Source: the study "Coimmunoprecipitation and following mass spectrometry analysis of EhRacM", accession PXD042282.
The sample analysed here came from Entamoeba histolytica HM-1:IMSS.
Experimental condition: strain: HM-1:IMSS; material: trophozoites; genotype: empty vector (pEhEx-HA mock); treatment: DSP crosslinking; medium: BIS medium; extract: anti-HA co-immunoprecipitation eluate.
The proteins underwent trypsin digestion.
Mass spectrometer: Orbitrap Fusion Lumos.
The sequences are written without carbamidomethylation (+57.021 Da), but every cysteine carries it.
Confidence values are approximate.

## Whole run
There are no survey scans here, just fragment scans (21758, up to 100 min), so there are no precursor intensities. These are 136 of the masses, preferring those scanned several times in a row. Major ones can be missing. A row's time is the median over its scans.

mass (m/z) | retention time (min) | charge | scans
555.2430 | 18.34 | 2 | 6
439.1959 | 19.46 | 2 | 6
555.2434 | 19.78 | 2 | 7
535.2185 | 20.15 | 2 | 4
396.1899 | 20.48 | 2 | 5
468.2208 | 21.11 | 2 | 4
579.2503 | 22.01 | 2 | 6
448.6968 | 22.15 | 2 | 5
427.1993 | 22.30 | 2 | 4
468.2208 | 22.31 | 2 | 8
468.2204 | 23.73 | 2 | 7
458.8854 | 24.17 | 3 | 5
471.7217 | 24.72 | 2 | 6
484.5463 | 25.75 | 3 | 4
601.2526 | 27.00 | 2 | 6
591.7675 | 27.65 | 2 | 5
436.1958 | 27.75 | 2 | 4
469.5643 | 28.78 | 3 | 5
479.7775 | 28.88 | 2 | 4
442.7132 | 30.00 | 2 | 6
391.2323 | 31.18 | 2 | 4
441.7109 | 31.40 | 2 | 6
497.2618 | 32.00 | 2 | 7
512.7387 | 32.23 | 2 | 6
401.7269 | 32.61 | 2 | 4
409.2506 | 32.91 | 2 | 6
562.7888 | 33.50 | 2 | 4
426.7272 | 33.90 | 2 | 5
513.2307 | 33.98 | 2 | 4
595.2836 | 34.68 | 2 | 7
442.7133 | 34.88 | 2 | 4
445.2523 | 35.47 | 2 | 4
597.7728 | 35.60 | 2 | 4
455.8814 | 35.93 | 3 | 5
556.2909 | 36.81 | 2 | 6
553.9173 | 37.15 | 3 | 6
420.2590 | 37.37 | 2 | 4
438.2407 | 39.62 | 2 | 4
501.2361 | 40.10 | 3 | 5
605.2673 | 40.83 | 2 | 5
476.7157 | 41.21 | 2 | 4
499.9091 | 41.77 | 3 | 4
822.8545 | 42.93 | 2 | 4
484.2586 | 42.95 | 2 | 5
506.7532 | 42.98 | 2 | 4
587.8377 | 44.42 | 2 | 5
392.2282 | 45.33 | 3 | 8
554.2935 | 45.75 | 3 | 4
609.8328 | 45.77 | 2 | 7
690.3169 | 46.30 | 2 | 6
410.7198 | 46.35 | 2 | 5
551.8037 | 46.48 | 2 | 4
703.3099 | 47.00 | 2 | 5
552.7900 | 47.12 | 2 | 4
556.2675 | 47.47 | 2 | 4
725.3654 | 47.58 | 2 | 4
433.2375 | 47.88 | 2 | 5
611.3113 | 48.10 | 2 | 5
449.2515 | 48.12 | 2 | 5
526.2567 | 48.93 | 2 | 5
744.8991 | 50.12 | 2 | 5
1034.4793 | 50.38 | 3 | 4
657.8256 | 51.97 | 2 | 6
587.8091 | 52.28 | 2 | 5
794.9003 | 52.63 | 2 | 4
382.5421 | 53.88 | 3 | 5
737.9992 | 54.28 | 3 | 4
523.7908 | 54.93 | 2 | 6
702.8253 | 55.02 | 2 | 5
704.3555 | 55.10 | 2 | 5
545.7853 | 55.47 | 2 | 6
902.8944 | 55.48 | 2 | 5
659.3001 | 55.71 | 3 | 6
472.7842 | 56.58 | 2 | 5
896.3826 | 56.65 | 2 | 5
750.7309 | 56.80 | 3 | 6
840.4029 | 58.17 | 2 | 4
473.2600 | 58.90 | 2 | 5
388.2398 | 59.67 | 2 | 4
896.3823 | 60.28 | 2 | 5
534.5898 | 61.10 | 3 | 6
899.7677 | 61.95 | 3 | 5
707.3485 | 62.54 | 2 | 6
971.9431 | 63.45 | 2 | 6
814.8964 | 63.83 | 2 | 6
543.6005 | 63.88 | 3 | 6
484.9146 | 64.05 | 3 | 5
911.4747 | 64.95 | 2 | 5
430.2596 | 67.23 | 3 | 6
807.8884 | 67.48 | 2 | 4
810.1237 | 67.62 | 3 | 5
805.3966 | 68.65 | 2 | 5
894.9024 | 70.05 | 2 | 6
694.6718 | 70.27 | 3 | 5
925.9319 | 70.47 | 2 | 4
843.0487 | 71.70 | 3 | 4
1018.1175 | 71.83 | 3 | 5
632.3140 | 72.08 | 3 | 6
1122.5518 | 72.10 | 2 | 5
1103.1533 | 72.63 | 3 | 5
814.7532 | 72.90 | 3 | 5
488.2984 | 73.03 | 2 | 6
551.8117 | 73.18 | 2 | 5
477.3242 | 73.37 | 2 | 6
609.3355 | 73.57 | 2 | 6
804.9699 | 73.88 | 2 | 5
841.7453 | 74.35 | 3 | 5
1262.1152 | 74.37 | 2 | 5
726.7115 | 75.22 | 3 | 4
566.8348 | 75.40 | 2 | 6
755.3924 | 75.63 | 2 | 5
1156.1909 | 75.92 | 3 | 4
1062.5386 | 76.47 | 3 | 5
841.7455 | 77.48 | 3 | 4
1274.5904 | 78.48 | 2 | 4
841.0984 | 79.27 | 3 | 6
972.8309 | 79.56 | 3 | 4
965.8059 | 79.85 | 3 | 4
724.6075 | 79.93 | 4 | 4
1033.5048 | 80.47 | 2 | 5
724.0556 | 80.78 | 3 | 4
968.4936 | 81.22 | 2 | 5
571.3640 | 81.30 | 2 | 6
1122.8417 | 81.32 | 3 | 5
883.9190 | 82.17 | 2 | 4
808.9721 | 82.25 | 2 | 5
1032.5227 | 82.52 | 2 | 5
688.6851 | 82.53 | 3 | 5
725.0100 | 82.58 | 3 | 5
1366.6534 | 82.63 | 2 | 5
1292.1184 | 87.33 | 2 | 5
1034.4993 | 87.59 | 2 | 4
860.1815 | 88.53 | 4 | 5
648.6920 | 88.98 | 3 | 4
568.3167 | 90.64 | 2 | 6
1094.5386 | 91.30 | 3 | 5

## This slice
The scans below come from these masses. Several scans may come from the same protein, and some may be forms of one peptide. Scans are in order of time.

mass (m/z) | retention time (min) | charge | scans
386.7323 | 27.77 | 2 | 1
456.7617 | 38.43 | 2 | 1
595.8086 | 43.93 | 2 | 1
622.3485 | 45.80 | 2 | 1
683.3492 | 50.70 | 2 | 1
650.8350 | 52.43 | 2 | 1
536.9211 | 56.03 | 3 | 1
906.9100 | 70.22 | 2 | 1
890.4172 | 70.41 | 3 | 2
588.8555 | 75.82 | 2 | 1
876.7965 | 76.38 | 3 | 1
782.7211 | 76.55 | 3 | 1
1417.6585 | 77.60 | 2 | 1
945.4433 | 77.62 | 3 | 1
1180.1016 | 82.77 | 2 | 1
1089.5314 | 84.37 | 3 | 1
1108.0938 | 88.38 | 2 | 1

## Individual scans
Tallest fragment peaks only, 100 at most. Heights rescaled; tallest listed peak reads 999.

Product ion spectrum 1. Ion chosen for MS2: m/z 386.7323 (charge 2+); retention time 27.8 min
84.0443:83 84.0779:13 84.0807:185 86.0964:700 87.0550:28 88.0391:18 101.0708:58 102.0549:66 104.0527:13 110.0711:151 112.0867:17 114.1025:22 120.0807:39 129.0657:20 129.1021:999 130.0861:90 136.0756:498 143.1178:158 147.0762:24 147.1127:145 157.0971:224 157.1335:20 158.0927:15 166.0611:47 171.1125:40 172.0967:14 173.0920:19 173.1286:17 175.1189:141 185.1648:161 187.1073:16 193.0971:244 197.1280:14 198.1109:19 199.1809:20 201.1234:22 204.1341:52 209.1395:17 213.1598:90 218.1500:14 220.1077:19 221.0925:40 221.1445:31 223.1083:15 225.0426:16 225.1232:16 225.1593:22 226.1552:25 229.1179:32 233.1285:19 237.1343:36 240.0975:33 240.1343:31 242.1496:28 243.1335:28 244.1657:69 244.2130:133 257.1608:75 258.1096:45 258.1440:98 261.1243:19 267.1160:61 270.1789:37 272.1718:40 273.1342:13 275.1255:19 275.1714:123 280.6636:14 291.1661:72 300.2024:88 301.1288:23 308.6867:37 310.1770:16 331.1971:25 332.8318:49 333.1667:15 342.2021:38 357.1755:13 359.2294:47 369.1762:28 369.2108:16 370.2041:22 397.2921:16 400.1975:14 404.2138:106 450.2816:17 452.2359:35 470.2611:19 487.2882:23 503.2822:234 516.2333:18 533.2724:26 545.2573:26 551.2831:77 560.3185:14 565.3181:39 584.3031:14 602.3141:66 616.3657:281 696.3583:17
Putative peptide: GVLVEQK, probability 0.95
Fragment ions: y1+ (147.1127) | y2+ (275.1714) | y3+ (404.2138) | y4+ (503.2822) | y5+ (616.3657) | y5++ (308.6867) | b2+ (157.0971) | b3+ (270.1789) | y1-NH3+ (130.0861) | y2-H2O+ (257.1608) | y2-NH3+ (258.1440) | a2+ (129.1021) | int. VL-CO (185.1648) | int. VE-CO (201.1234) | int. VL (213.1598) | int. VE (229.1179) | int. EQ-H2O (240.0975) | int. EQ (258.1096) | int. LVE (342.2021) | int. VEQ (357.1755) | int. LVEQ (470.2611) | E-H2O immonium (84.0443) | K-NH3 immonium (84.0807) | L/I immonium (86.0964) | Q immonium (101.0708) | E immonium (102.0549)

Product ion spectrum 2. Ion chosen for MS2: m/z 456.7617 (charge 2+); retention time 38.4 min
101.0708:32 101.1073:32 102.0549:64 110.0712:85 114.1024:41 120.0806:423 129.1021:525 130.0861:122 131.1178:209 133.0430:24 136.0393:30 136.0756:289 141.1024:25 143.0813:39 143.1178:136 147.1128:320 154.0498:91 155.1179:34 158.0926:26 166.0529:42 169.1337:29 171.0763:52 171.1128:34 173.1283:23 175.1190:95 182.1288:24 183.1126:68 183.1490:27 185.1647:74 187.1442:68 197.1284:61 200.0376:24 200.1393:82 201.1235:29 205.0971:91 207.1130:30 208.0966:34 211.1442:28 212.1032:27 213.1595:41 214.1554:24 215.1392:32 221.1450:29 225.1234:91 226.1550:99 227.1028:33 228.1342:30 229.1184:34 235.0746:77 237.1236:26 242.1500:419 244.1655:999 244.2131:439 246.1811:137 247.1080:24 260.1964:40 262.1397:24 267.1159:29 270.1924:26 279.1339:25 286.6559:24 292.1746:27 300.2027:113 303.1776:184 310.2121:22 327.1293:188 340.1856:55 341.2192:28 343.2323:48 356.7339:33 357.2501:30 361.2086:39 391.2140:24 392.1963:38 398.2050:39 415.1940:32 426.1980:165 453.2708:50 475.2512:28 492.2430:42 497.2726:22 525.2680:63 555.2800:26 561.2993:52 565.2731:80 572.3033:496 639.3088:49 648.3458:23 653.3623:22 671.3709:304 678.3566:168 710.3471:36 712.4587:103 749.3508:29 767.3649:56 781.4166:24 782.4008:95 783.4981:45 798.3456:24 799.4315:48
Putative peptide: IQVPNDVK, probability 0.99
Fragment ions: y1+ (147.1128) | y2+ (246.1811) | y3+ (361.2086) | y4+ (475.2512) | y5+ (572.3033) | y5++ (286.6559) | y6+ (671.3709) | y7+ (799.4315) | b2+ (242.1500) | b3+ (341.2192) | y1-H2O+ (129.1021) | y1-NH3+ (130.0861) | y5-NH3+ (555.2800) | y6-H2O+ (653.3623) | y7-H2O+ (781.4166) | y7-NH3+ (782.4008) | y7-H2O++ (391.2140) | b2-NH3+ (225.1234) | a2+ (214.1554) | int. PND (327.1293) | int. VPND (426.1980) | Q immonium (101.0708) | K immonium (101.1073)
Apparently also in the isolation window: FGAFGSSNK [z=2] - b2+ (205.0971) | y5+ (492.2430) | y6+ (639.3088) | y7+ (710.3471) | y8+ (767.3649)

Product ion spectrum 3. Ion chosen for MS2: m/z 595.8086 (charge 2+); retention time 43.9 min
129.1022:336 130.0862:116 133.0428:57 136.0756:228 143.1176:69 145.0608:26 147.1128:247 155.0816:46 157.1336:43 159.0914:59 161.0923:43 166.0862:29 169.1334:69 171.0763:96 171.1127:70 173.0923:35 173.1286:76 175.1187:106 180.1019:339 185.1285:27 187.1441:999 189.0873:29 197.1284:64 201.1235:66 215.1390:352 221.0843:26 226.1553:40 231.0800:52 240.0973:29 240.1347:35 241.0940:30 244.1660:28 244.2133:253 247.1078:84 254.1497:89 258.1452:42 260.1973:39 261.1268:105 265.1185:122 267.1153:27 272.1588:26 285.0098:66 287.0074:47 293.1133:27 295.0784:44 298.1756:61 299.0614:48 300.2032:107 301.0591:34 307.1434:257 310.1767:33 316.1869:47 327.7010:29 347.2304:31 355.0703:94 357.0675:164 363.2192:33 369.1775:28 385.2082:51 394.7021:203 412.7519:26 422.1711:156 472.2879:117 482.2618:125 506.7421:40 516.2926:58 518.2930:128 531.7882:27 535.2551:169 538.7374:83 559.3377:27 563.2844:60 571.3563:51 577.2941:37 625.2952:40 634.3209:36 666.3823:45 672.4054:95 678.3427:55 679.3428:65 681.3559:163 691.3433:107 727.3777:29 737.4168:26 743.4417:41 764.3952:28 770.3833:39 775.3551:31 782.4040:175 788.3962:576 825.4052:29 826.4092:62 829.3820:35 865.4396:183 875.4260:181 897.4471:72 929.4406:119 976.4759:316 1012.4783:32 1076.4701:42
Putative peptide: TLTSPGVIDCK, probability 0.99
Fragment ions: y1+ (147.1128) | y2+ (307.1434) | y3+ (422.1711) | y4+ (535.2551) | y5+ (634.3209) | y6+ (691.3433) | y7+ (788.3962) | y7++ (394.7021) | y8+ (875.4260) | y9+ (976.4759) | b2+ (215.1390) | b3+ (316.1869) | y1-H2O+ (129.1022) | y1-NH3+ (130.0862) | y7-H2O+ (770.3833) | b2-H2O+ (197.1284) | b3-H2O+ (298.1756) | b4-H2O+ (385.2082) | b5-H2O+ (482.2618) | a2+ (187.1441) | int. PG (155.0816) | int. TS-CO (161.0923) | int. TS-H2O (171.0763) | int. TS (189.0873) | int. PGV (254.1497) | C(cam) immonium (133.0428)
Apparently also in the isolation window: IM(ox)M(ox)TYGGGSIK [z=2] - y2+ (260.1973) | b2+ (261.1268) | y3+ (347.2304) | y6+ (518.2930) | y7+ (681.3559) | y8+ (782.4040) | y9+ (929.4406) | y10+ (1076.4701)

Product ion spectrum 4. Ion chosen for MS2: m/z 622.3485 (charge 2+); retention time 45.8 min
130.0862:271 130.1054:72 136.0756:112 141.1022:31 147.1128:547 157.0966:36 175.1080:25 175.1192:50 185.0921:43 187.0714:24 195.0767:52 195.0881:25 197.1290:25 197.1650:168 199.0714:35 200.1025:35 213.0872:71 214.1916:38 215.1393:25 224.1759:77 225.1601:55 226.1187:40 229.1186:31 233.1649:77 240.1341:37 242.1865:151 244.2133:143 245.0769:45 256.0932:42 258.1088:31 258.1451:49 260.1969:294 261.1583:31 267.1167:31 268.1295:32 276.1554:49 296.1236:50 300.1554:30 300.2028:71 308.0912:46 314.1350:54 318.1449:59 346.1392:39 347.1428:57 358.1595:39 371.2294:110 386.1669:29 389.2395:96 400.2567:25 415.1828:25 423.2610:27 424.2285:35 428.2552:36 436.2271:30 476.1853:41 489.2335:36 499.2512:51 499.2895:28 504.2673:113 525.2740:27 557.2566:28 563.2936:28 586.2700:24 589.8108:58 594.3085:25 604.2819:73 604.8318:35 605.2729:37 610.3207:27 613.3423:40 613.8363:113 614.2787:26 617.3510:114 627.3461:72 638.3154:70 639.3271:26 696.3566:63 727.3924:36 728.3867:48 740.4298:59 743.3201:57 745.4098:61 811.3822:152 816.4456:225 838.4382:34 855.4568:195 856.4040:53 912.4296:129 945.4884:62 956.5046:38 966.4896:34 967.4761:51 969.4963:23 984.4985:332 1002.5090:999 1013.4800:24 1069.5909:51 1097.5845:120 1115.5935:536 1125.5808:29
Putative peptide: KIQENIEEIK, probability 0.99
Fragment ions: y1+ (147.1128) | y2+ (260.1969) | y3+ (389.2395) | y6+ (745.4098) | y8+ (1002.5090) | y9+ (1115.5935) | b2+ (242.1865) | b4+ (499.2895) | b7+ (855.4568) | b8+ (984.4985) | b9+ (1097.5845) | y1-NH3+ (130.0862) | y3-H2O+ (371.2294) | y6-H2O+ (727.3924) | y6-NH3+ (728.3867) | b2-H2O+ (224.1759) | b2-NH3+ (225.1601) | b7-NH3+ (838.4382) | b8-H2O+ (966.4896) | b8-NH3+ (967.4761) | a2+ (214.1916) | a8+ (956.5046) | a9+ (1069.5909) | parent-NH3++ (613.8363) | int. QE (258.1088)

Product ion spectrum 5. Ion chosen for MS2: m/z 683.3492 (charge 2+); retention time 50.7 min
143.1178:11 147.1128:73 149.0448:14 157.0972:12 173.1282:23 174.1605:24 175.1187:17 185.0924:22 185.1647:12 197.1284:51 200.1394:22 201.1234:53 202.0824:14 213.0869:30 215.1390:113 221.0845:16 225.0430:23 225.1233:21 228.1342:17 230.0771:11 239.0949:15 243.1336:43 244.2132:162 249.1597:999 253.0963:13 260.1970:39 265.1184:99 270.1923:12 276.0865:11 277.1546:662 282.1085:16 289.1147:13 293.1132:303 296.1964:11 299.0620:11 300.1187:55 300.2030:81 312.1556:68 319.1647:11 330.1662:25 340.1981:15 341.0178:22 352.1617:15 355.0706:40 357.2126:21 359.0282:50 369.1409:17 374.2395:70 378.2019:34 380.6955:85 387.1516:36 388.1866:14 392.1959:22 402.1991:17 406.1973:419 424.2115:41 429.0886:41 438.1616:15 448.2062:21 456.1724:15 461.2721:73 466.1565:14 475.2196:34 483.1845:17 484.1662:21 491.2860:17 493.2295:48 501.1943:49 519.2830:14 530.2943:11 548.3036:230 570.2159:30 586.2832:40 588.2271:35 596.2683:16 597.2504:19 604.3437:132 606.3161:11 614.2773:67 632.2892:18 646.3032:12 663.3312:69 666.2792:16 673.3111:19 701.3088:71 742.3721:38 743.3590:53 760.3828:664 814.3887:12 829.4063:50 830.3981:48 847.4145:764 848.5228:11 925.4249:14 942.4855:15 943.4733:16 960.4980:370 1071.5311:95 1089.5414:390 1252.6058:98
Putative peptide: IYEISPDSSNLK, probability 0.99
Fragment ions: y1+ (147.1128) | y2+ (260.1970) | y3+ (374.2395) | y4+ (461.2721) | y5+ (548.3036) | y6+ (663.3312) | y7+ (760.3828) | y7++ (380.6955) | y8+ (847.4145) | y8++ (424.2115) | y9+ (960.4980) | y10+ (1089.5414) | y11+ (1252.6058) | b2+ (277.1546) | b3+ (406.1973) | b4+ (519.2830) | b5+ (606.3161) | y3-NH3+ (357.2126) | y5-H2O+ (530.2943) | y6-NH3+ (646.3032) | y7-H2O+ (742.3721) | y7-NH3+ (743.3590) | y8-H2O+ (829.4063) | y9-H2O+ (942.4855) | y9-NH3+ (943.4733) | y10-H2O+ (1071.5311) | b3-H2O+ (388.1866) | a2+ (249.1597) | a3+ (378.2019) | a4+ (491.2860) | int. SP-CO (157.0972) | int. IS-CO (173.1282) | int. SP (185.0924) | int. NL-CO (200.1394) | int. IS (201.1234) | int. SN (202.0824) | int. PD (213.0869) | int. EI-CO (215.1390) | int. EI-H2O (225.1233) | int. NL (228.1342) | int. EI (243.1336) | int. YE-CO (265.1184) | int. SPD-H2O (282.1085) | int. SSN (289.1147) | int. YE (293.1132) | int. SPD (300.1187) | int. EIS-H2O (312.1556) | int. EIS (330.1662) | int. SPDS (387.1516) | int. SSNL (402.1991) | int. YEIS (493.2295) | int. PDSSN (501.1943) | int. PDSSNL (614.2773)

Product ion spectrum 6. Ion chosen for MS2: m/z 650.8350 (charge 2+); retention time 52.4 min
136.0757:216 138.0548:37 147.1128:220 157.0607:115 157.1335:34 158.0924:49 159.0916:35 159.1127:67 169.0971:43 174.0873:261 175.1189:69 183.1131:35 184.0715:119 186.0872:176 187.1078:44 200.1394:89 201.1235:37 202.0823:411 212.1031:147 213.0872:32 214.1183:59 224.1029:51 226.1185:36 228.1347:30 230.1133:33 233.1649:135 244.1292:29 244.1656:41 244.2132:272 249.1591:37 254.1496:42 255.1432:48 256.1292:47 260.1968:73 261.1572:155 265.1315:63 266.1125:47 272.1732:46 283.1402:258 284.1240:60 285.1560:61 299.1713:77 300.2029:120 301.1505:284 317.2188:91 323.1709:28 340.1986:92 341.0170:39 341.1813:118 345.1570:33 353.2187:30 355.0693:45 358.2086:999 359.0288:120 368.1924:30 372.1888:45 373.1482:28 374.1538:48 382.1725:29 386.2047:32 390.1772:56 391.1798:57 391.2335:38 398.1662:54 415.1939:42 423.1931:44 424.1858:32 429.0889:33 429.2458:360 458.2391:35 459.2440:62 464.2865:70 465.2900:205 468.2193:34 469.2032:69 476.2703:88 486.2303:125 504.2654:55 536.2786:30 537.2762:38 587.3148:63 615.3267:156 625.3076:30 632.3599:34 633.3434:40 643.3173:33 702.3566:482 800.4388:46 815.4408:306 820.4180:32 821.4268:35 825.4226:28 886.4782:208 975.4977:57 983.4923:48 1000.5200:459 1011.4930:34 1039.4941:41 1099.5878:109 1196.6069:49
Putative peptide: NSVNAISWAPNK, probability 0.99
Fragment ions: y1+ (147.1128) | y2+ (261.1572) | y3+ (358.2086) | y4+ (429.2458) | y5+ (615.3267) | y6+ (702.3566) | y7+ (815.4408) | y8+ (886.4782) | y9+ (1000.5200) | y10+ (1099.5878) | b2+ (202.0823) | b3+ (301.1505) | b4+ (415.1939) | b5+ (486.2303) | y2-NH3+ (244.1292) | y3-H2O+ (340.1986) | y3-NH3+ (341.1813) | y9-NH3+ (983.4923) | b2-H2O+ (184.0715) | b3-H2O+ (283.1402) | b3-NH3+ (284.1240) | b4-NH3+ (398.1662) | b5-H2O+ (468.2193) | b5-NH3+ (469.2032) | a2+ (174.0873) | a5+ (458.2391) | int. NA-CO (158.0924) | int. SV-CO (159.1127) | int. AP (169.0971) | int. IS-H2O (183.1131) | int. NA (186.0872) | int. SV (187.1078) | int. IS (201.1235) | int. PN (212.1031) | int. VN (214.1183) | int. VNA (285.1560) | int. NAI (299.1713) | int. SWA (345.1570) | int. SVNA (372.1888) | int. NAIS (386.2047) | W immonium (159.0916)

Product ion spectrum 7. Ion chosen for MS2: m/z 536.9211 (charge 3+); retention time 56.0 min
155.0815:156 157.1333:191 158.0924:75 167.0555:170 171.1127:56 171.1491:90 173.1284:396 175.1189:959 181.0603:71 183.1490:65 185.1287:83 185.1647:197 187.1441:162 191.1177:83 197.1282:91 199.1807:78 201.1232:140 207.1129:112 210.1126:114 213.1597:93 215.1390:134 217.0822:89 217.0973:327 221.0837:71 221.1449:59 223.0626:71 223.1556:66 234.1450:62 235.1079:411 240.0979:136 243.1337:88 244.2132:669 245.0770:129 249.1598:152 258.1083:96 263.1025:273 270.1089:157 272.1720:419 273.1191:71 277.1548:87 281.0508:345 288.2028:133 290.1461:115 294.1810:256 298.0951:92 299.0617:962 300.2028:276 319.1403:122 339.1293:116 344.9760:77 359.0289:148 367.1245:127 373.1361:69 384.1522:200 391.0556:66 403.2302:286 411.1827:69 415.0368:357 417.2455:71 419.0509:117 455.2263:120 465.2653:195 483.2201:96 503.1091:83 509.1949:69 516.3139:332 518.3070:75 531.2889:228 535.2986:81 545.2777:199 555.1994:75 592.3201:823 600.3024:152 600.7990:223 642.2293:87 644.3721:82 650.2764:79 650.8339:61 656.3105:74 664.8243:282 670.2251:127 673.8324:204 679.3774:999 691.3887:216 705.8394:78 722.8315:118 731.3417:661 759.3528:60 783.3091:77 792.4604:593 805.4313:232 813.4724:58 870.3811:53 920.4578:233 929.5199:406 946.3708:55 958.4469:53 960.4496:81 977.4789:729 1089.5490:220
Putative peptide: FDEQCHIYIIDR, probability 0.99
Fragment ions: y1+ (175.1189) | y2+ (290.1461) | y3+ (403.2302) | y4+ (516.3139) | y5+ (679.3774) | y6+ (792.4604) | y7+ (929.5199) | y7++ (465.2653) | y8+ (1089.5490) | y8++ (545.2777) | y10++ (673.8324) | y11++ (731.3417) | b2+ (263.1025) | y1-NH3+ (158.0924) | y2-NH3+ (273.1191) | y9-H2O++ (600.3024) | y9-NH3++ (600.7990) | y10-H2O++ (664.8243) | y11-NH3++ (722.8315) | a2+ (235.1079) | int. DEQ (373.1361) | int. CHI (411.1827) | int. EQCH (555.1994)

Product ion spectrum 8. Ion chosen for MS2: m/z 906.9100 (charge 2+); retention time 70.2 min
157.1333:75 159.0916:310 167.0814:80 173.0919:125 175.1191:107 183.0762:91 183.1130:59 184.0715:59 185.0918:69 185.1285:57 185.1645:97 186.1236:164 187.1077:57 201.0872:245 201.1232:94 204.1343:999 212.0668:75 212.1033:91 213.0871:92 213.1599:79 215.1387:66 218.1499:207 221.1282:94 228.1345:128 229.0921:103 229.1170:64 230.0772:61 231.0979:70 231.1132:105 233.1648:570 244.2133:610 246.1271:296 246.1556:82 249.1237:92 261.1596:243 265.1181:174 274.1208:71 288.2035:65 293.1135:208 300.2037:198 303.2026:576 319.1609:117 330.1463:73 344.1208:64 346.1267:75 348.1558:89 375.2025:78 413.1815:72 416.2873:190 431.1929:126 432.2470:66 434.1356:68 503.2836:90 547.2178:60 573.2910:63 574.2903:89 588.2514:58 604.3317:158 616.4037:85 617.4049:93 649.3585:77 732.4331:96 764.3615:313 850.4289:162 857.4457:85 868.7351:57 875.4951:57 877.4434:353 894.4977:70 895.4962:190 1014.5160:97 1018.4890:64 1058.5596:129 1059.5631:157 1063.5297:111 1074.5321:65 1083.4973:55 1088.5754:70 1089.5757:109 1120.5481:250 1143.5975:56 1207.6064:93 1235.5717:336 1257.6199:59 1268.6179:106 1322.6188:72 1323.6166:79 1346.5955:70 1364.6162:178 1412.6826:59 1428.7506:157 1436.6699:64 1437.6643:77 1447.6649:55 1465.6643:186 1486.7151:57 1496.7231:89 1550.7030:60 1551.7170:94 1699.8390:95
Putative peptide: EAFTEDGWLCTGDIAK, probability 0.99
Fragment ions: y2+ (218.1499) | y5+ (503.2836) | y6+ (604.3317) | y7+ (764.3615) | y8+ (877.4434) | y9+ (1063.5297) | y10+ (1120.5481) | y11+ (1235.5717) | y12+ (1364.6162) | y13+ (1465.6643) | b2+ (201.0872) | b3+ (348.1558) | y2-NH3+ (201.1232) | y12-H2O+ (1346.5955) | y13-H2O+ (1447.6649) | b2-H2O+ (183.0762) | b3-H2O+ (330.1463) | b4-H2O+ (431.1929) | a2+ (173.0919) | int. TED (346.1267) | int. CTGD (434.1356) | W immonium (159.0916)

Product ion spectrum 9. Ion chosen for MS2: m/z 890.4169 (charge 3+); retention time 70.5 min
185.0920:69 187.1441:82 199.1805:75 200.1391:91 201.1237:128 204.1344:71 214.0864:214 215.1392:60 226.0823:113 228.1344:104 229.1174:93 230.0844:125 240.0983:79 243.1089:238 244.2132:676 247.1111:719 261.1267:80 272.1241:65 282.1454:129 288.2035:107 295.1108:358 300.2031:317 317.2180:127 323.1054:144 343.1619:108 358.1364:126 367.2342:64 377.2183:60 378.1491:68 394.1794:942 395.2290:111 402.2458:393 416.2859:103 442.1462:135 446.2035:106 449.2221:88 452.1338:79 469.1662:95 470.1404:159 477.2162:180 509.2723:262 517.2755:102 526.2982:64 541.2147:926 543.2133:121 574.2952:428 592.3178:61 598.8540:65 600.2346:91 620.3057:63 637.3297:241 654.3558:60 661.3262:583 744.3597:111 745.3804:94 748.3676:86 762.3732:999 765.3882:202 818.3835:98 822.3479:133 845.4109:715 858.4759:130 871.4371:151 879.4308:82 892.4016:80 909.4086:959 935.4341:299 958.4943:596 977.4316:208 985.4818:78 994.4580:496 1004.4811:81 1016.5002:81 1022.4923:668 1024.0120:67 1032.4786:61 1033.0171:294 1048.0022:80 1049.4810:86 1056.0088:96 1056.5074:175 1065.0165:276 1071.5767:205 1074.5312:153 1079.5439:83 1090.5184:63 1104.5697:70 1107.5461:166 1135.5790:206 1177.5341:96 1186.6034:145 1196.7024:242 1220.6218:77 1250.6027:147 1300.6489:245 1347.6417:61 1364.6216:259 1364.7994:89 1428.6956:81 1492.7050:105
Putative peptide: VMFM(diox)PPSLNQQNDLLM(ox)TSGDNLR, probability 0.60; or VM(diox)FMPPSLNQQNDLLM(ox)TSGDNLR, probability 0.25
These differ only in where the modification sits.
Fragment ions for the leading candidate: y2+ (288.2035) | y3+ (402.2458) | y4+ (517.2755) | y5+ (574.2952) | y6+ (661.3262) | y7+ (762.3732) | y8+ (909.4086) | y9+ (1022.4923) | y10+ (1135.5790) | y11+ (1250.6027) | y13+ (1492.7050) | y18++ (1016.5002) | y19++ (1065.0165) | b4+ (541.2147) | b7+ (822.3479) | b8+ (935.4341) | b9+ (1049.4810) | b10+ (1177.5341) | y7-H2O+ (744.3597) | y8-CH4SO+ (845.4109) | y8-H2O++ (446.2035) | y9-CH4SO+ (958.4943) | y9-H2O+ (1004.4811) | y10-CH4SO+ (1071.5767) | y11-CH4SO+ (1186.6034) | y12-CH4SO+ (1300.6489) | y19-CH4SO++ (1033.0171) | y19-H2O++ (1056.0088) | y19-NH3++ (1056.5074) | int. PPS (282.1454) | int. NDL (343.1619) | int. QND (358.1364) | int. PPSL (395.2290) | int. MFM(diox) (442.1462) | int. PPSLN (509.2723) | int. PPSLNQ (637.3297)

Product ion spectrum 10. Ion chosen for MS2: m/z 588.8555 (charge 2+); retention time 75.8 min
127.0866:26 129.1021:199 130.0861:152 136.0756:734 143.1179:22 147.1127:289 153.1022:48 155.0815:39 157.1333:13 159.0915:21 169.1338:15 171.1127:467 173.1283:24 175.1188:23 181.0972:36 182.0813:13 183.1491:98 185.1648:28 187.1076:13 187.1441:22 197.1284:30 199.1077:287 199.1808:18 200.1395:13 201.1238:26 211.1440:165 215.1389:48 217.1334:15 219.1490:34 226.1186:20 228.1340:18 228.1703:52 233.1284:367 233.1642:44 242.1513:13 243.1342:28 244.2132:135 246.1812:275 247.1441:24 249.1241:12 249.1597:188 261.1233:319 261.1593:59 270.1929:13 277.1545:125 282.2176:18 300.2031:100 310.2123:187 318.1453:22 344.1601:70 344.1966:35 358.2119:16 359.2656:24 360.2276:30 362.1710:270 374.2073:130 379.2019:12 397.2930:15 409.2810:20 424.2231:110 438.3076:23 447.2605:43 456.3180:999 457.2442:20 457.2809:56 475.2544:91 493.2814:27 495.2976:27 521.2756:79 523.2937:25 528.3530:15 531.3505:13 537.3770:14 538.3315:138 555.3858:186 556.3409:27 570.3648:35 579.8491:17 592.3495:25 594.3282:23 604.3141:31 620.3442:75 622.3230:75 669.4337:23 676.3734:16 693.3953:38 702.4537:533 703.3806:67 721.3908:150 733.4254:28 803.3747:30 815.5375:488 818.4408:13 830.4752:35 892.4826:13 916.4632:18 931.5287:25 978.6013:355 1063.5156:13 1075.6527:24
Putative peptide: TPYLFVPIVK, probability 0.99
Fragment ions: y1+ (147.1127) | y2+ (246.1812) | y3+ (359.2656) | y4+ (456.3180) | y5+ (555.3858) | y6+ (702.4537) | y7+ (815.5375) | y8+ (978.6013) | y9+ (1075.6527) | y9++ (538.3315) | b2+ (199.1077) | b3+ (362.1710) | b4+ (475.2544) | b5+ (622.3230) | b6+ (721.3908) | b7+ (818.4408) | b8+ (931.5287) | y1-H2O+ (129.1021) | y1-NH3+ (130.0861) | y2-H2O+ (228.1703) | y4-H2O+ (438.3076) | b2-H2O+ (181.0972) | b3-H2O+ (344.1601) | b4-H2O+ (457.2442) | b5-H2O+ (604.3141) | b6-H2O+ (703.3806) | a2+ (171.1127) | a4+ (447.2605) | a5+ (594.3282) | a6+ (693.3953) | parent-H2O++ (579.8491) | int. VP-CO (169.1338) | int. PI-CO (183.1491) | int. VP (197.1284) | int. PI (211.1440) | int. FV-CO (219.1490) | int. PY-CO (233.1284) | int. LF-CO (233.1642) | int. FV (247.1441) | int. YL-CO (249.1597) | int. PY (261.1233) | int. LF (261.1593) | int. YL (277.1545) | int. VPI (310.2123) | int. FVP (344.1966) | int. LFV (360.2276) | int. PYL (374.2073) | int. VPIV (409.2810) | int. YLF (424.2231) | int. LFVP (457.2809) | int. PYLF (521.2756) | int. YLFV (523.2937) | int. PYLFV (620.3442) | Y immonium (136.0756)

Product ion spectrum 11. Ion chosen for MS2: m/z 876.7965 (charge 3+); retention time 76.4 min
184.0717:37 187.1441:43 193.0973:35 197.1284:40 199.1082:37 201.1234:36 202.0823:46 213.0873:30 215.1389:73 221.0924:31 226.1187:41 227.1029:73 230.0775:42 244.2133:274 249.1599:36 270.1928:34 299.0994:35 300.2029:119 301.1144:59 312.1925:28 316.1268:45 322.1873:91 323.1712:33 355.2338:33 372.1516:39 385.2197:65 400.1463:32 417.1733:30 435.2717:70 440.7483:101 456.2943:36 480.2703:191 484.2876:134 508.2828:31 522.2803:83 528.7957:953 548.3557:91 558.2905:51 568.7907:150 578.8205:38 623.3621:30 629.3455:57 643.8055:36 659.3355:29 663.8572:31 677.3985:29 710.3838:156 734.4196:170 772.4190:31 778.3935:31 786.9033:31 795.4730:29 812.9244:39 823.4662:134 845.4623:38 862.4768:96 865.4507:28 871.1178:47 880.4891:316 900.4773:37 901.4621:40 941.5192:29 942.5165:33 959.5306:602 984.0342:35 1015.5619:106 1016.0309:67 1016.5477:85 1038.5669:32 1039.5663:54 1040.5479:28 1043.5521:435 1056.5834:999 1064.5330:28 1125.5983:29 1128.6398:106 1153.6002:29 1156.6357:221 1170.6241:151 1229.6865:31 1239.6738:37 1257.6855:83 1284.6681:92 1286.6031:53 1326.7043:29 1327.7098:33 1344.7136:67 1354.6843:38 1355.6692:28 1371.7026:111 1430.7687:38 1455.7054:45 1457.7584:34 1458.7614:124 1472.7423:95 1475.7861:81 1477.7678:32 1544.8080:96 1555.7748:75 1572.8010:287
Putative peptide: LRDVPELGYLTSNNPPQGELLFR, probability 0.99
Fragment ions: y2+ (322.1873) | y3+ (435.2717) | y4+ (548.3557) | y5+ (677.3985) | y6+ (734.4196) | y7+ (862.4768) | y8+ (959.5306) | y8++ (480.2703) | y9+ (1056.5834) | y9++ (528.7957) | y10+ (1170.6241) | y11+ (1284.6681) | y12+ (1371.7026) | y13+ (1472.7423) | b2+ (270.1928) | b3+ (385.2197) | b4+ (484.2876) | b6+ (710.3838) | b7+ (823.4662) | b8+ (880.4891) | b8++ (440.7483) | b9+ (1043.5521) | b9++ (522.2803) | b10+ (1156.6357) | b10++ (578.8205) | b11+ (1257.6855) | b11++ (629.3455) | b12+ (1344.7136) | b13+ (1458.7614) | b14+ (1572.8010) | b14++ (786.9033) | y8-H2O+ (941.5192) | y9-H2O+ (1038.5669) | y9-NH3+ (1039.5663) | y10-NH3+ (1153.6002) | y12-NH3+ (1354.6843) | y19-NH3++ (1064.5330) | b11-H2O+ (1239.6738) | b12-H2O+ (1326.7043) | b12-H2O++ (663.8572) | b14-NH3+ (1555.7748) | b14-NH3++ (778.3935) | a4+ (456.2943) | a7+ (795.4730) | a9+ (1015.5619) | a10+ (1128.6398) | a11+ (1229.6865) | a13+ (1430.7687) | a14+ (1544.8080) | parent-NH3+++ (871.1178) | int. SN-H2O (184.0717) | int. LT-CO (187.1441) | int. GY-CO (193.0973) | int. VP (197.1284) | int. PE-CO (199.1082) | int. SN (202.0823) | int. LT (215.1389) | int. GY (221.0924) | int. PQ (226.1187) | int. PE (227.1029) | int. SNN (316.1268) | int. PPQ (323.1712) | int. TSNN (417.1733) | y8-H2O+ 13C (942.5165) | b12-H2O+ 13C (1327.7098)

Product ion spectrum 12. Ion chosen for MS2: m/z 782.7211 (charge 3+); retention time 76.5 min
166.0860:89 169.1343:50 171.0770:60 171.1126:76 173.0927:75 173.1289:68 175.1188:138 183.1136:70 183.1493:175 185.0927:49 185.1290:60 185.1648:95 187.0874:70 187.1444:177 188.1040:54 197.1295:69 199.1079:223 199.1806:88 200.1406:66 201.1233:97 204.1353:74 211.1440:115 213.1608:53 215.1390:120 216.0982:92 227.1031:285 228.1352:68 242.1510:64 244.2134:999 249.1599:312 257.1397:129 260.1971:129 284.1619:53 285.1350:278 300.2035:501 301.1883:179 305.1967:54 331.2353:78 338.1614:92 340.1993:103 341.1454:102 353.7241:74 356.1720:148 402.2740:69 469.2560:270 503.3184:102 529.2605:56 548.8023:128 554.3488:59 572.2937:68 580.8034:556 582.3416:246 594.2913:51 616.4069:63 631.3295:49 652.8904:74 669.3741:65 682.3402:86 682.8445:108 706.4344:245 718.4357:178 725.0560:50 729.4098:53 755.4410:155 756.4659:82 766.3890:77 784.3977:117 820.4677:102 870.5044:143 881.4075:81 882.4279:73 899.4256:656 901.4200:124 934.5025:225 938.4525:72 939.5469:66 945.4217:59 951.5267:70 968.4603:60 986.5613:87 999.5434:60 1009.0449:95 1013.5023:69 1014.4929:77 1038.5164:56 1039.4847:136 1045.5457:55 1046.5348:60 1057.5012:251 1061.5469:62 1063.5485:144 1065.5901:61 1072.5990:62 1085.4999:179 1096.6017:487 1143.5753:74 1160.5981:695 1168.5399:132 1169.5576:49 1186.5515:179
Putative peptide: HFALLSDDWTPENGM(ox)LTAALK, probability 0.99
Fragment ions: y2+ (260.1971) | y3+ (331.2353) | y4+ (402.2740) | y5+ (503.3184) | y6+ (616.4069) | y8+ (820.4677) | y9+ (934.5025) | y10+ (1063.5485) | y11+ (1160.5981) | y11++ (580.8034) | y12++ (631.3295) | b2+ (285.1350) | b3+ (356.1720) | b4+ (469.2560) | b5+ (582.3416) | b6+ (669.3741) | b7+ (784.3977) | b8+ (899.4256) | b9+ (1085.4999) | b10+ (1186.5515) | y8-CH4SO+ (756.4659) | y9-CH4SO+ (870.5044) | y10-CH4SO+ (999.5434) | y10-H2O+ (1045.5457) | y11-CH4SO+ (1096.6017) | y11-NH3+ (1143.5753) | y11-CH4SO++ (548.8023) | y11-NH3++ (572.2937) | b3-H2O+ (338.1614) | b7-H2O+ (766.3890) | b8-H2O+ (881.4075) | b10-H2O+ (1168.5399) | a2+ (257.1397) | a5+ (554.3488) | int. PEN (341.1454)

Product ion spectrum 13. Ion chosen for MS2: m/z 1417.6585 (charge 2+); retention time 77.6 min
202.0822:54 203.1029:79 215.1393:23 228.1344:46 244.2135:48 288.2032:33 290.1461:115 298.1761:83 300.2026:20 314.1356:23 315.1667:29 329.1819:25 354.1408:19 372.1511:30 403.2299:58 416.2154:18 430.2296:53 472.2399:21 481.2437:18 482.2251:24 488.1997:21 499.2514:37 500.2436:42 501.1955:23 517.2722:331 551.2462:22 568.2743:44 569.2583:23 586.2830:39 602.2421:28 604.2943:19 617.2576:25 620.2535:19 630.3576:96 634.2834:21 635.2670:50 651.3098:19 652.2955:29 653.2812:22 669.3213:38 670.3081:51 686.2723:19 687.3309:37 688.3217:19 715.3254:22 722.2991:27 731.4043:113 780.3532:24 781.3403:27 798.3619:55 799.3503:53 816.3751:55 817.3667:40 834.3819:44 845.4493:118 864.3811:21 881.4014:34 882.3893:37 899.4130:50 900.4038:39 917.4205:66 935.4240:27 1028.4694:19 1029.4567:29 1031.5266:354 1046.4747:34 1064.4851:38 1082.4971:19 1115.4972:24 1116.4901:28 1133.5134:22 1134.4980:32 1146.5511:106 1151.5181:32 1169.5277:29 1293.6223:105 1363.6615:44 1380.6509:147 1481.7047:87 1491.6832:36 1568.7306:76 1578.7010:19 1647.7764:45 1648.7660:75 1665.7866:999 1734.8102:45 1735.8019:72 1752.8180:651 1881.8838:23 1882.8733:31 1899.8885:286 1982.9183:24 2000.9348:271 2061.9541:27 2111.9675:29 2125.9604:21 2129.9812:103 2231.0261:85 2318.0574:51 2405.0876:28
Putative peptide: TTLNSSTETFSPSTSFDWNTINIDR, probability 0.99
Fragment ions: y2+ (290.1461) | y3+ (403.2299) | y4+ (517.2722) | y5+ (630.3576) | y6+ (731.4043) | y7+ (845.4493) | y8+ (1031.5266) | y9+ (1146.5511) | y10+ (1293.6223) | y11+ (1380.6509) | y12+ (1481.7047) | y13+ (1568.7306) | y14+ (1665.7866) | y15+ (1752.8180) | y16+ (1899.8885) | y17+ (2000.9348) | y18+ (2129.9812) | y19+ (2231.0261) | y21+ (2405.0876) | b2+ (203.1029) | b4+ (430.2296) | b6+ (604.2943) | b8+ (834.3819) | b9+ (935.4240) | b10+ (1082.4971) | b11+ (1169.5277) | b21+ (2318.0574) | y14-H2O+ (1647.7764) | y14-NH3+ (1648.7660) | y15-H2O+ (1734.8102) | y15-NH3+ (1735.8019) | y16-H2O+ (1881.8838) | y16-NH3+ (1882.8733) | y17-H2O+ (1982.9183) | y18-H2O+ (2111.9675) | b3-H2O+ (298.1761) | b5-H2O+ (499.2514) | b6-H2O+ (586.2830) | b7-H2O+ (687.3309) | b7-NH3+ (688.3217) | b8-H2O+ (816.3751) | b9-H2O+ (917.4205) | b10-H2O+ (1064.4851) | b11-H2O+ (1151.5181) | int. NS (202.0822) | int. TL (215.1393) | int. LN (228.1344) | int. LNS (315.1667) | int. TLN (329.1819) | int. TLNS (416.2154) | int. PSTSFD (635.2670)

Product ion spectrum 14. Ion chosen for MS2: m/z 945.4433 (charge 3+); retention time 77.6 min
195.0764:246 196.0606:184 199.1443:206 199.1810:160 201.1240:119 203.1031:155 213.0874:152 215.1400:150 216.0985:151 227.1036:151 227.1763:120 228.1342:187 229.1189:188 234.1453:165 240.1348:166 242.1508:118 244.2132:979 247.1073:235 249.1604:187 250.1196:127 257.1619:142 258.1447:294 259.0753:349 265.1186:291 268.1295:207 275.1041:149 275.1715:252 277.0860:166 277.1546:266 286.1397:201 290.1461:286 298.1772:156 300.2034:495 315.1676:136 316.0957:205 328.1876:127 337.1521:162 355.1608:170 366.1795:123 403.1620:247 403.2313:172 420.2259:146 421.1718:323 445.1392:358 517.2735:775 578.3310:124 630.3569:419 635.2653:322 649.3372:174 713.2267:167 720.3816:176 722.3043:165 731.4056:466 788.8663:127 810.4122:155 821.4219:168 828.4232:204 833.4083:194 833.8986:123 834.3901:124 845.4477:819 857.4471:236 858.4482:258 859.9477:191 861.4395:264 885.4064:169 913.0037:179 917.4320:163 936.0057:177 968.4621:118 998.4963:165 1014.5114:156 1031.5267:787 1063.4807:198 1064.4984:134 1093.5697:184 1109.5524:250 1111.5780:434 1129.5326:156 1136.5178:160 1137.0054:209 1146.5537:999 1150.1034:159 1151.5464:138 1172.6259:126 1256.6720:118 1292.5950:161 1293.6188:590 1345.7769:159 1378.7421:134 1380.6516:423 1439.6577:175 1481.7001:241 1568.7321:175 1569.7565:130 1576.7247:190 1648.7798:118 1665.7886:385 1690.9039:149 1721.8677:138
Same neutral mass as scan 13, in a different charge state and at about the same time. Shared peaks include that scan's y7+, y8+, y9+, y10+, y11+, y12+, y13+ and y14+.
Putative peptide: TTLNSSTETFSPSTSFDWNTINIDR, probability 0.99
Fragment ions: y2+ (290.1461) | y3+ (403.2313) | y4+ (517.2735) | y5+ (630.3569) | y6+ (731.4056) | y7+ (845.4477) | y8+ (1031.5267) | y9+ (1146.5537) | y10+ (1293.6188) | y11+ (1380.6516) | y12+ (1481.7001) | y13+ (1568.7321) | y14+ (1665.7886) | b2+ (203.1031) | b8+ (834.3901) | y7-NH3+ (828.4232) | y9-NH3+ (1129.5326) | b3-H2O+ (298.1772) | b10-H2O+ (1064.4984) | int. PST-H2O (268.1295) | int. PST (286.1397) | int. LNS (315.1676) | int. PSTSFD (635.2653)

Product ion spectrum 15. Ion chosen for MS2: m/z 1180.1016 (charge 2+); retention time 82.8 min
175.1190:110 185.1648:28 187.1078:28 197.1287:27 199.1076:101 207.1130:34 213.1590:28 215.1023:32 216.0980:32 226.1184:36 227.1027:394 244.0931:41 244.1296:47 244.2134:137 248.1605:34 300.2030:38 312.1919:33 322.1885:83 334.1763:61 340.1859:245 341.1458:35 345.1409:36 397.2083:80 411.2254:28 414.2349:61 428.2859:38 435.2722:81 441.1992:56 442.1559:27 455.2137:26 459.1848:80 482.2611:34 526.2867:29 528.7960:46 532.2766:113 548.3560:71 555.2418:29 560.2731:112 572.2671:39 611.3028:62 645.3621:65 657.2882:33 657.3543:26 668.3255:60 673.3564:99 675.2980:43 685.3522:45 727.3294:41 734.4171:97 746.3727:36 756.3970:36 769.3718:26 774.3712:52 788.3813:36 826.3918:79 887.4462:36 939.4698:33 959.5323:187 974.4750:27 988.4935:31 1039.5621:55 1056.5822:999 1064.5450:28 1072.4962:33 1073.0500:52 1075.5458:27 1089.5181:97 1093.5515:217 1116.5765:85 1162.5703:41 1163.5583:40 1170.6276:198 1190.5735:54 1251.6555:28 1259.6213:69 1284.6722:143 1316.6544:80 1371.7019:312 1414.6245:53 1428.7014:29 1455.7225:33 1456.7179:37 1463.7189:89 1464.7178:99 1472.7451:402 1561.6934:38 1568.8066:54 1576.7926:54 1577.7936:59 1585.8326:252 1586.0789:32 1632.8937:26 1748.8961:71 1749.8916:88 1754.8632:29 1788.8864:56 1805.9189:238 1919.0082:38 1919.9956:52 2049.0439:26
Relative to scan 11, this peptide measures about 269.18 Da lighter. Recurring here: scan 11's y4+, y6+, y8+, y9+, y10+, y11+, y12+ and y13+. Shifted by that mass: scan 11's b4+ to 215.1023 (b2+ here), b6+ to 441.1992 (b4+ here), b8+ to 611.3028 (b6+ here), b9+ to 774.3712 (b7+ here), b10+ to 887.4462 (b8+ here).
Putative peptide: DVPELGYLTSNNPPQGELLFR, probability 0.99
Fragment ions: y1+ (175.1190) | y2+ (322.1885) | y3+ (435.2722) | y4+ (548.3560) | y6+ (734.4171) | y8+ (959.5323) | y9+ (1056.5822) | y10+ (1170.6276) | y11+ (1284.6722) | y12+ (1371.7019) | y13+ (1472.7451) | y14+ (1585.8326) | y15+ (1748.8961) | y16+ (1805.9189) | y17+ (1919.0082) | y19++ (1073.0500) | b2+ (215.1023) | b4+ (441.1992) | b6+ (611.3028) | b7+ (774.3712) | b8+ (887.4462) | b9+ (988.4935) | y9-NH3+ (1039.5621) | y13-NH3+ (1455.7225) | y14-NH3+ (1568.8066) | y16-NH3+ (1788.8864) | y19-NH3++ (1064.5450) | a2+ (187.1078) | a7+ (746.3727) | int. VP (197.1287) | int. PE-CO (199.1076) | int. PQ (226.1184) | int. PE (227.1027) | int. LGY (334.1763) | int. PEL (340.1859) | int. PELG (397.2083) | int. PELGY (560.2731) | int. PELGYL (673.3564) | y13-NH3+ 13C (1456.7179) | y15+ 13C (1749.8916) | y17+ 13C (1919.9956)

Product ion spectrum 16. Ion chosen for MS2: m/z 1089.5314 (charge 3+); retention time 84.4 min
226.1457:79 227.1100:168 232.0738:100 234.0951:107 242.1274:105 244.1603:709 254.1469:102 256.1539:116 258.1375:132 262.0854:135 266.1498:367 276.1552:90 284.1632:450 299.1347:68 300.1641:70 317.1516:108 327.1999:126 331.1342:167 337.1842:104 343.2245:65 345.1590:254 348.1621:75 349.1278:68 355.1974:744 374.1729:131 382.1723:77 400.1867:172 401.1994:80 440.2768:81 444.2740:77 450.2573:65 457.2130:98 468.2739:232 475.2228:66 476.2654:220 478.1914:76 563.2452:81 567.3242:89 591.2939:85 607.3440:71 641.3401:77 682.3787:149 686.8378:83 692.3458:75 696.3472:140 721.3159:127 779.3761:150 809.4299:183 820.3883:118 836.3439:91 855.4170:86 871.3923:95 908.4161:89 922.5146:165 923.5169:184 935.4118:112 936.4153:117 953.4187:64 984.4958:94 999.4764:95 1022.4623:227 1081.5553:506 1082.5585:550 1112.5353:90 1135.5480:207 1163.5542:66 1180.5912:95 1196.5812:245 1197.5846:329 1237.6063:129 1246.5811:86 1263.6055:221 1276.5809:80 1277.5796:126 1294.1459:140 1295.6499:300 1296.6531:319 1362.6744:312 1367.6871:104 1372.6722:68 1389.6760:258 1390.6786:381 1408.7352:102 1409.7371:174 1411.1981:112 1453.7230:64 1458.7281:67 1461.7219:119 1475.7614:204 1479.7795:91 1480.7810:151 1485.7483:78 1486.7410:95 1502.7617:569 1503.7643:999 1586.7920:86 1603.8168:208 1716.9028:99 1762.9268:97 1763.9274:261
Putative peptide: IACTSFIDDYINHIQIVQLNESTDSLEK, probability 0.99
Fragment ions: y2+ (276.1552) | y5+ (591.2939) | y6+ (692.3458) | y7+ (779.3761) | y9+ (1022.4623) | y10+ (1135.5480) | y11+ (1263.6055) | y12+ (1362.6744) | y13+ (1475.7614) | y14+ (1603.8168) | y15+ (1716.9028) | y17++ (984.4958) | y21++ (1237.6063) | y22++ (1294.1459) | y23++ (1367.6871) | y24++ (1411.1981) | y25++ (1461.7219) | b3+ (345.1590) | b8+ (908.4161) | y11-NH3+ (1246.5811) | y13-NH3+ (1458.7281) | y14-NH3+ (1586.7920)
Apparently also in the isolation window: TNTTYPIAHYNLIPSVAIVDPEFTYTVPK [z=3] - y5+ (607.3440) | y9+ (1081.5553) | y10+ (1196.5812) | y11+ (1295.6499) | b12+ (1389.6760) | y12+ (1408.7352) | y13+ (1479.7795) | b13+ (1502.7617) | y16+ (1762.9268)

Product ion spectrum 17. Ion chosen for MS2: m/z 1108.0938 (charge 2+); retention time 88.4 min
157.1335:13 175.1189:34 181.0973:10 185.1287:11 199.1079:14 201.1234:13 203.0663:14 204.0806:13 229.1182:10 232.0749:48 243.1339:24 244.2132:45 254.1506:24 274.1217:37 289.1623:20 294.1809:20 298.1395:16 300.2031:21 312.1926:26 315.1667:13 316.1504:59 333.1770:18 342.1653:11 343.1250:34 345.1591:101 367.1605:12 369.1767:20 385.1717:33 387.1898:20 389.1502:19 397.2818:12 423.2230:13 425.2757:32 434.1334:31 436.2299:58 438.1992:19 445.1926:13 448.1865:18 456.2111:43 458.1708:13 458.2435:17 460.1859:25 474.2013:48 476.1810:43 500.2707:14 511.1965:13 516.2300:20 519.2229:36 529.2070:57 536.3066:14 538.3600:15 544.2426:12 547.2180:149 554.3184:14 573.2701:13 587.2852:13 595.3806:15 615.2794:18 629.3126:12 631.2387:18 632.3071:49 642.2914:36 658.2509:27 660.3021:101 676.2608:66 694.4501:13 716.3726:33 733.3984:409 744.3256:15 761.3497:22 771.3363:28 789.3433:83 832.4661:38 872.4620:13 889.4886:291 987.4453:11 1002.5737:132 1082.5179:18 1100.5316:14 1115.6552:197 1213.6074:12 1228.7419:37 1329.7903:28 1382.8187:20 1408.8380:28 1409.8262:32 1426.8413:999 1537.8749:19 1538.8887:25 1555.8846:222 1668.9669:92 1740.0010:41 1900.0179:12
Putative peptide: SDLCALEPTILIGVPTVFNR, probability 0.99
Fragment ions: y1+ (175.1189) | y2+ (289.1623) | y3+ (436.2299) | y6+ (733.3984) | y7+ (832.4661) | y8+ (889.4886) | y9+ (1002.5737) | y10+ (1115.6552) | y11+ (1228.7419) | y12+ (1329.7903) | y13+ (1426.8413) | y14+ (1555.8846) | y15+ (1668.9669) | y16+ (1740.0010) | b2+ (203.0663) | b3+ (316.1504) | b4+ (476.1810) | b5+ (547.2180) | b6+ (660.3021) | b7+ (789.3433) | b9+ (987.4453) | b10+ (1100.5316) | b11+ (1213.6074) | y6-NH3+ (716.3726) | y8-NH3+ (872.4620) | y13-H2O+ (1408.8380) | y13-NH3+ (1409.8262) | y14-H2O+ (1537.8749) | b3-H2O+ (298.1395) | b4-H2O+ (458.1708) | b5-H2O+ (529.2070) | b6-H2O+ (642.2914) | b7-H2O+ (771.3363) | b10-H2O+ (1082.5179) | a4+ (448.1865) | a5+ (519.2229) | a6+ (632.3071) | a7+ (761.3497) | int. AL-CO (157.1335) | int. PT-H2O (181.0973) | int. AL (185.1287) | int. PT (199.1079) | int. TV (201.1234) | int. CA-CO (204.0806) | int. DL (229.1182) | int. CA (232.0749) | int. LE (243.1339) | int. GVP (254.1506) | int. LC (274.1217) | int. PTI-H2O (294.1809) | int. PTI (312.1926) | int. LCA (345.1591) | int. DLC (389.1502) | int. ILIG (397.2818) | int. PTIL (425.2757) | int. LCAL (458.2435) | int. DLCA (460.1859) | int. CALE (474.2013) | int. PTILI (538.3600) | int. PTILIG (595.3806) | y14-H2O+ 13C (1538.8887)

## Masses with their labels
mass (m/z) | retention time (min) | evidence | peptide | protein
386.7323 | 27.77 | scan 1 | GVLVEQK | Long-chain-fatty-acid--CoA ligase, putative (C4M520)
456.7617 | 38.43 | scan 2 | IQVPNDVK | Long-chain-fatty-acid--CoA ligase, putative (C4M520)
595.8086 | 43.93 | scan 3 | TLTSPGVIDCK | Long-chain-fatty-acid--CoA ligase, putative (C4M520)
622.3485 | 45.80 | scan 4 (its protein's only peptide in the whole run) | KIQENIEEIK | Uncharacterized protein (C4M1M4) (rests on one peptide)
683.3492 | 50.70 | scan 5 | IYEISPDSSNLK | WD-repeat protein (C4LWU1)
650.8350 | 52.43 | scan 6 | NSVNAISWAPNK | WD-repeat protein (C4LWU1)
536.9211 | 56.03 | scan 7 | FDEQCHIYIIDR | Long-chain-fatty-acid--CoA ligase, putative (C4M520)
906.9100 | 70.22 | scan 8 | EAFTEDGWLCTGDIAK | Long-chain-fatty-acid--CoA ligase, putative (C4M520)
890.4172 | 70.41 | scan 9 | VMFM(diox)PPSLNQQNDLLM(ox)TSGDNLR (site uncertain) | WD-repeat protein (C4LWU1)
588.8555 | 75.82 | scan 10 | TPYLFVPIVK | Long-chain-fatty-acid--CoA ligase, putative (C4M520)
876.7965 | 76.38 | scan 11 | LRDVPELGYLTSNNPPQGELLFR | Long-chain-fatty-acid--CoA ligase, putative (C4M520)
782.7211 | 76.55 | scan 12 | HFALLSDDWTPENGM(ox)LTAALK | Long-chain-fatty-acid--CoA ligase, putative (C4M520)
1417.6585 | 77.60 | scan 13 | TTLNSSTETFSPSTSFDWNTINIDR | WD-repeat protein (C4LWU1)
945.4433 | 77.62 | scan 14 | TTLNSSTETFSPSTSFDWNTINIDR | WD-repeat protein (C4LWU1)
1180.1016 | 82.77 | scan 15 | DVPELGYLTSNNPPQGELLFR | Long-chain-fatty-acid--CoA ligase, putative (C4M520)
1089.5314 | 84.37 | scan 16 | IACTSFIDDYINHIQIVQLNESTDSLEK | WD-repeat protein (C4LWU1)
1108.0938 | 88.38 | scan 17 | SDLCALEPTILIGVPTVFNR | Long-chain-fatty-acid--CoA ligase, putative (C4M520)

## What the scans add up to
- Scans 1, 2, 3, 7, 8, 10, 11, 12, 15 and 17: 10 peptides of Long-chain-fatty-acid--CoA ligase, putative (EHI_127830, C4M520). These scans cover residues 209-216, 270-276, 328-358, 396-405, 488-510, 527-554 and 647-667 of its 688 residues.
- Scans 5, 6, 9, 13, 14 and 16: 5 peptides of WD-repeat protein (EHI_198950, C4LWU1). These scans cover residues 35-62, 75-109, 112-136 and 254-265 of its 329 residues.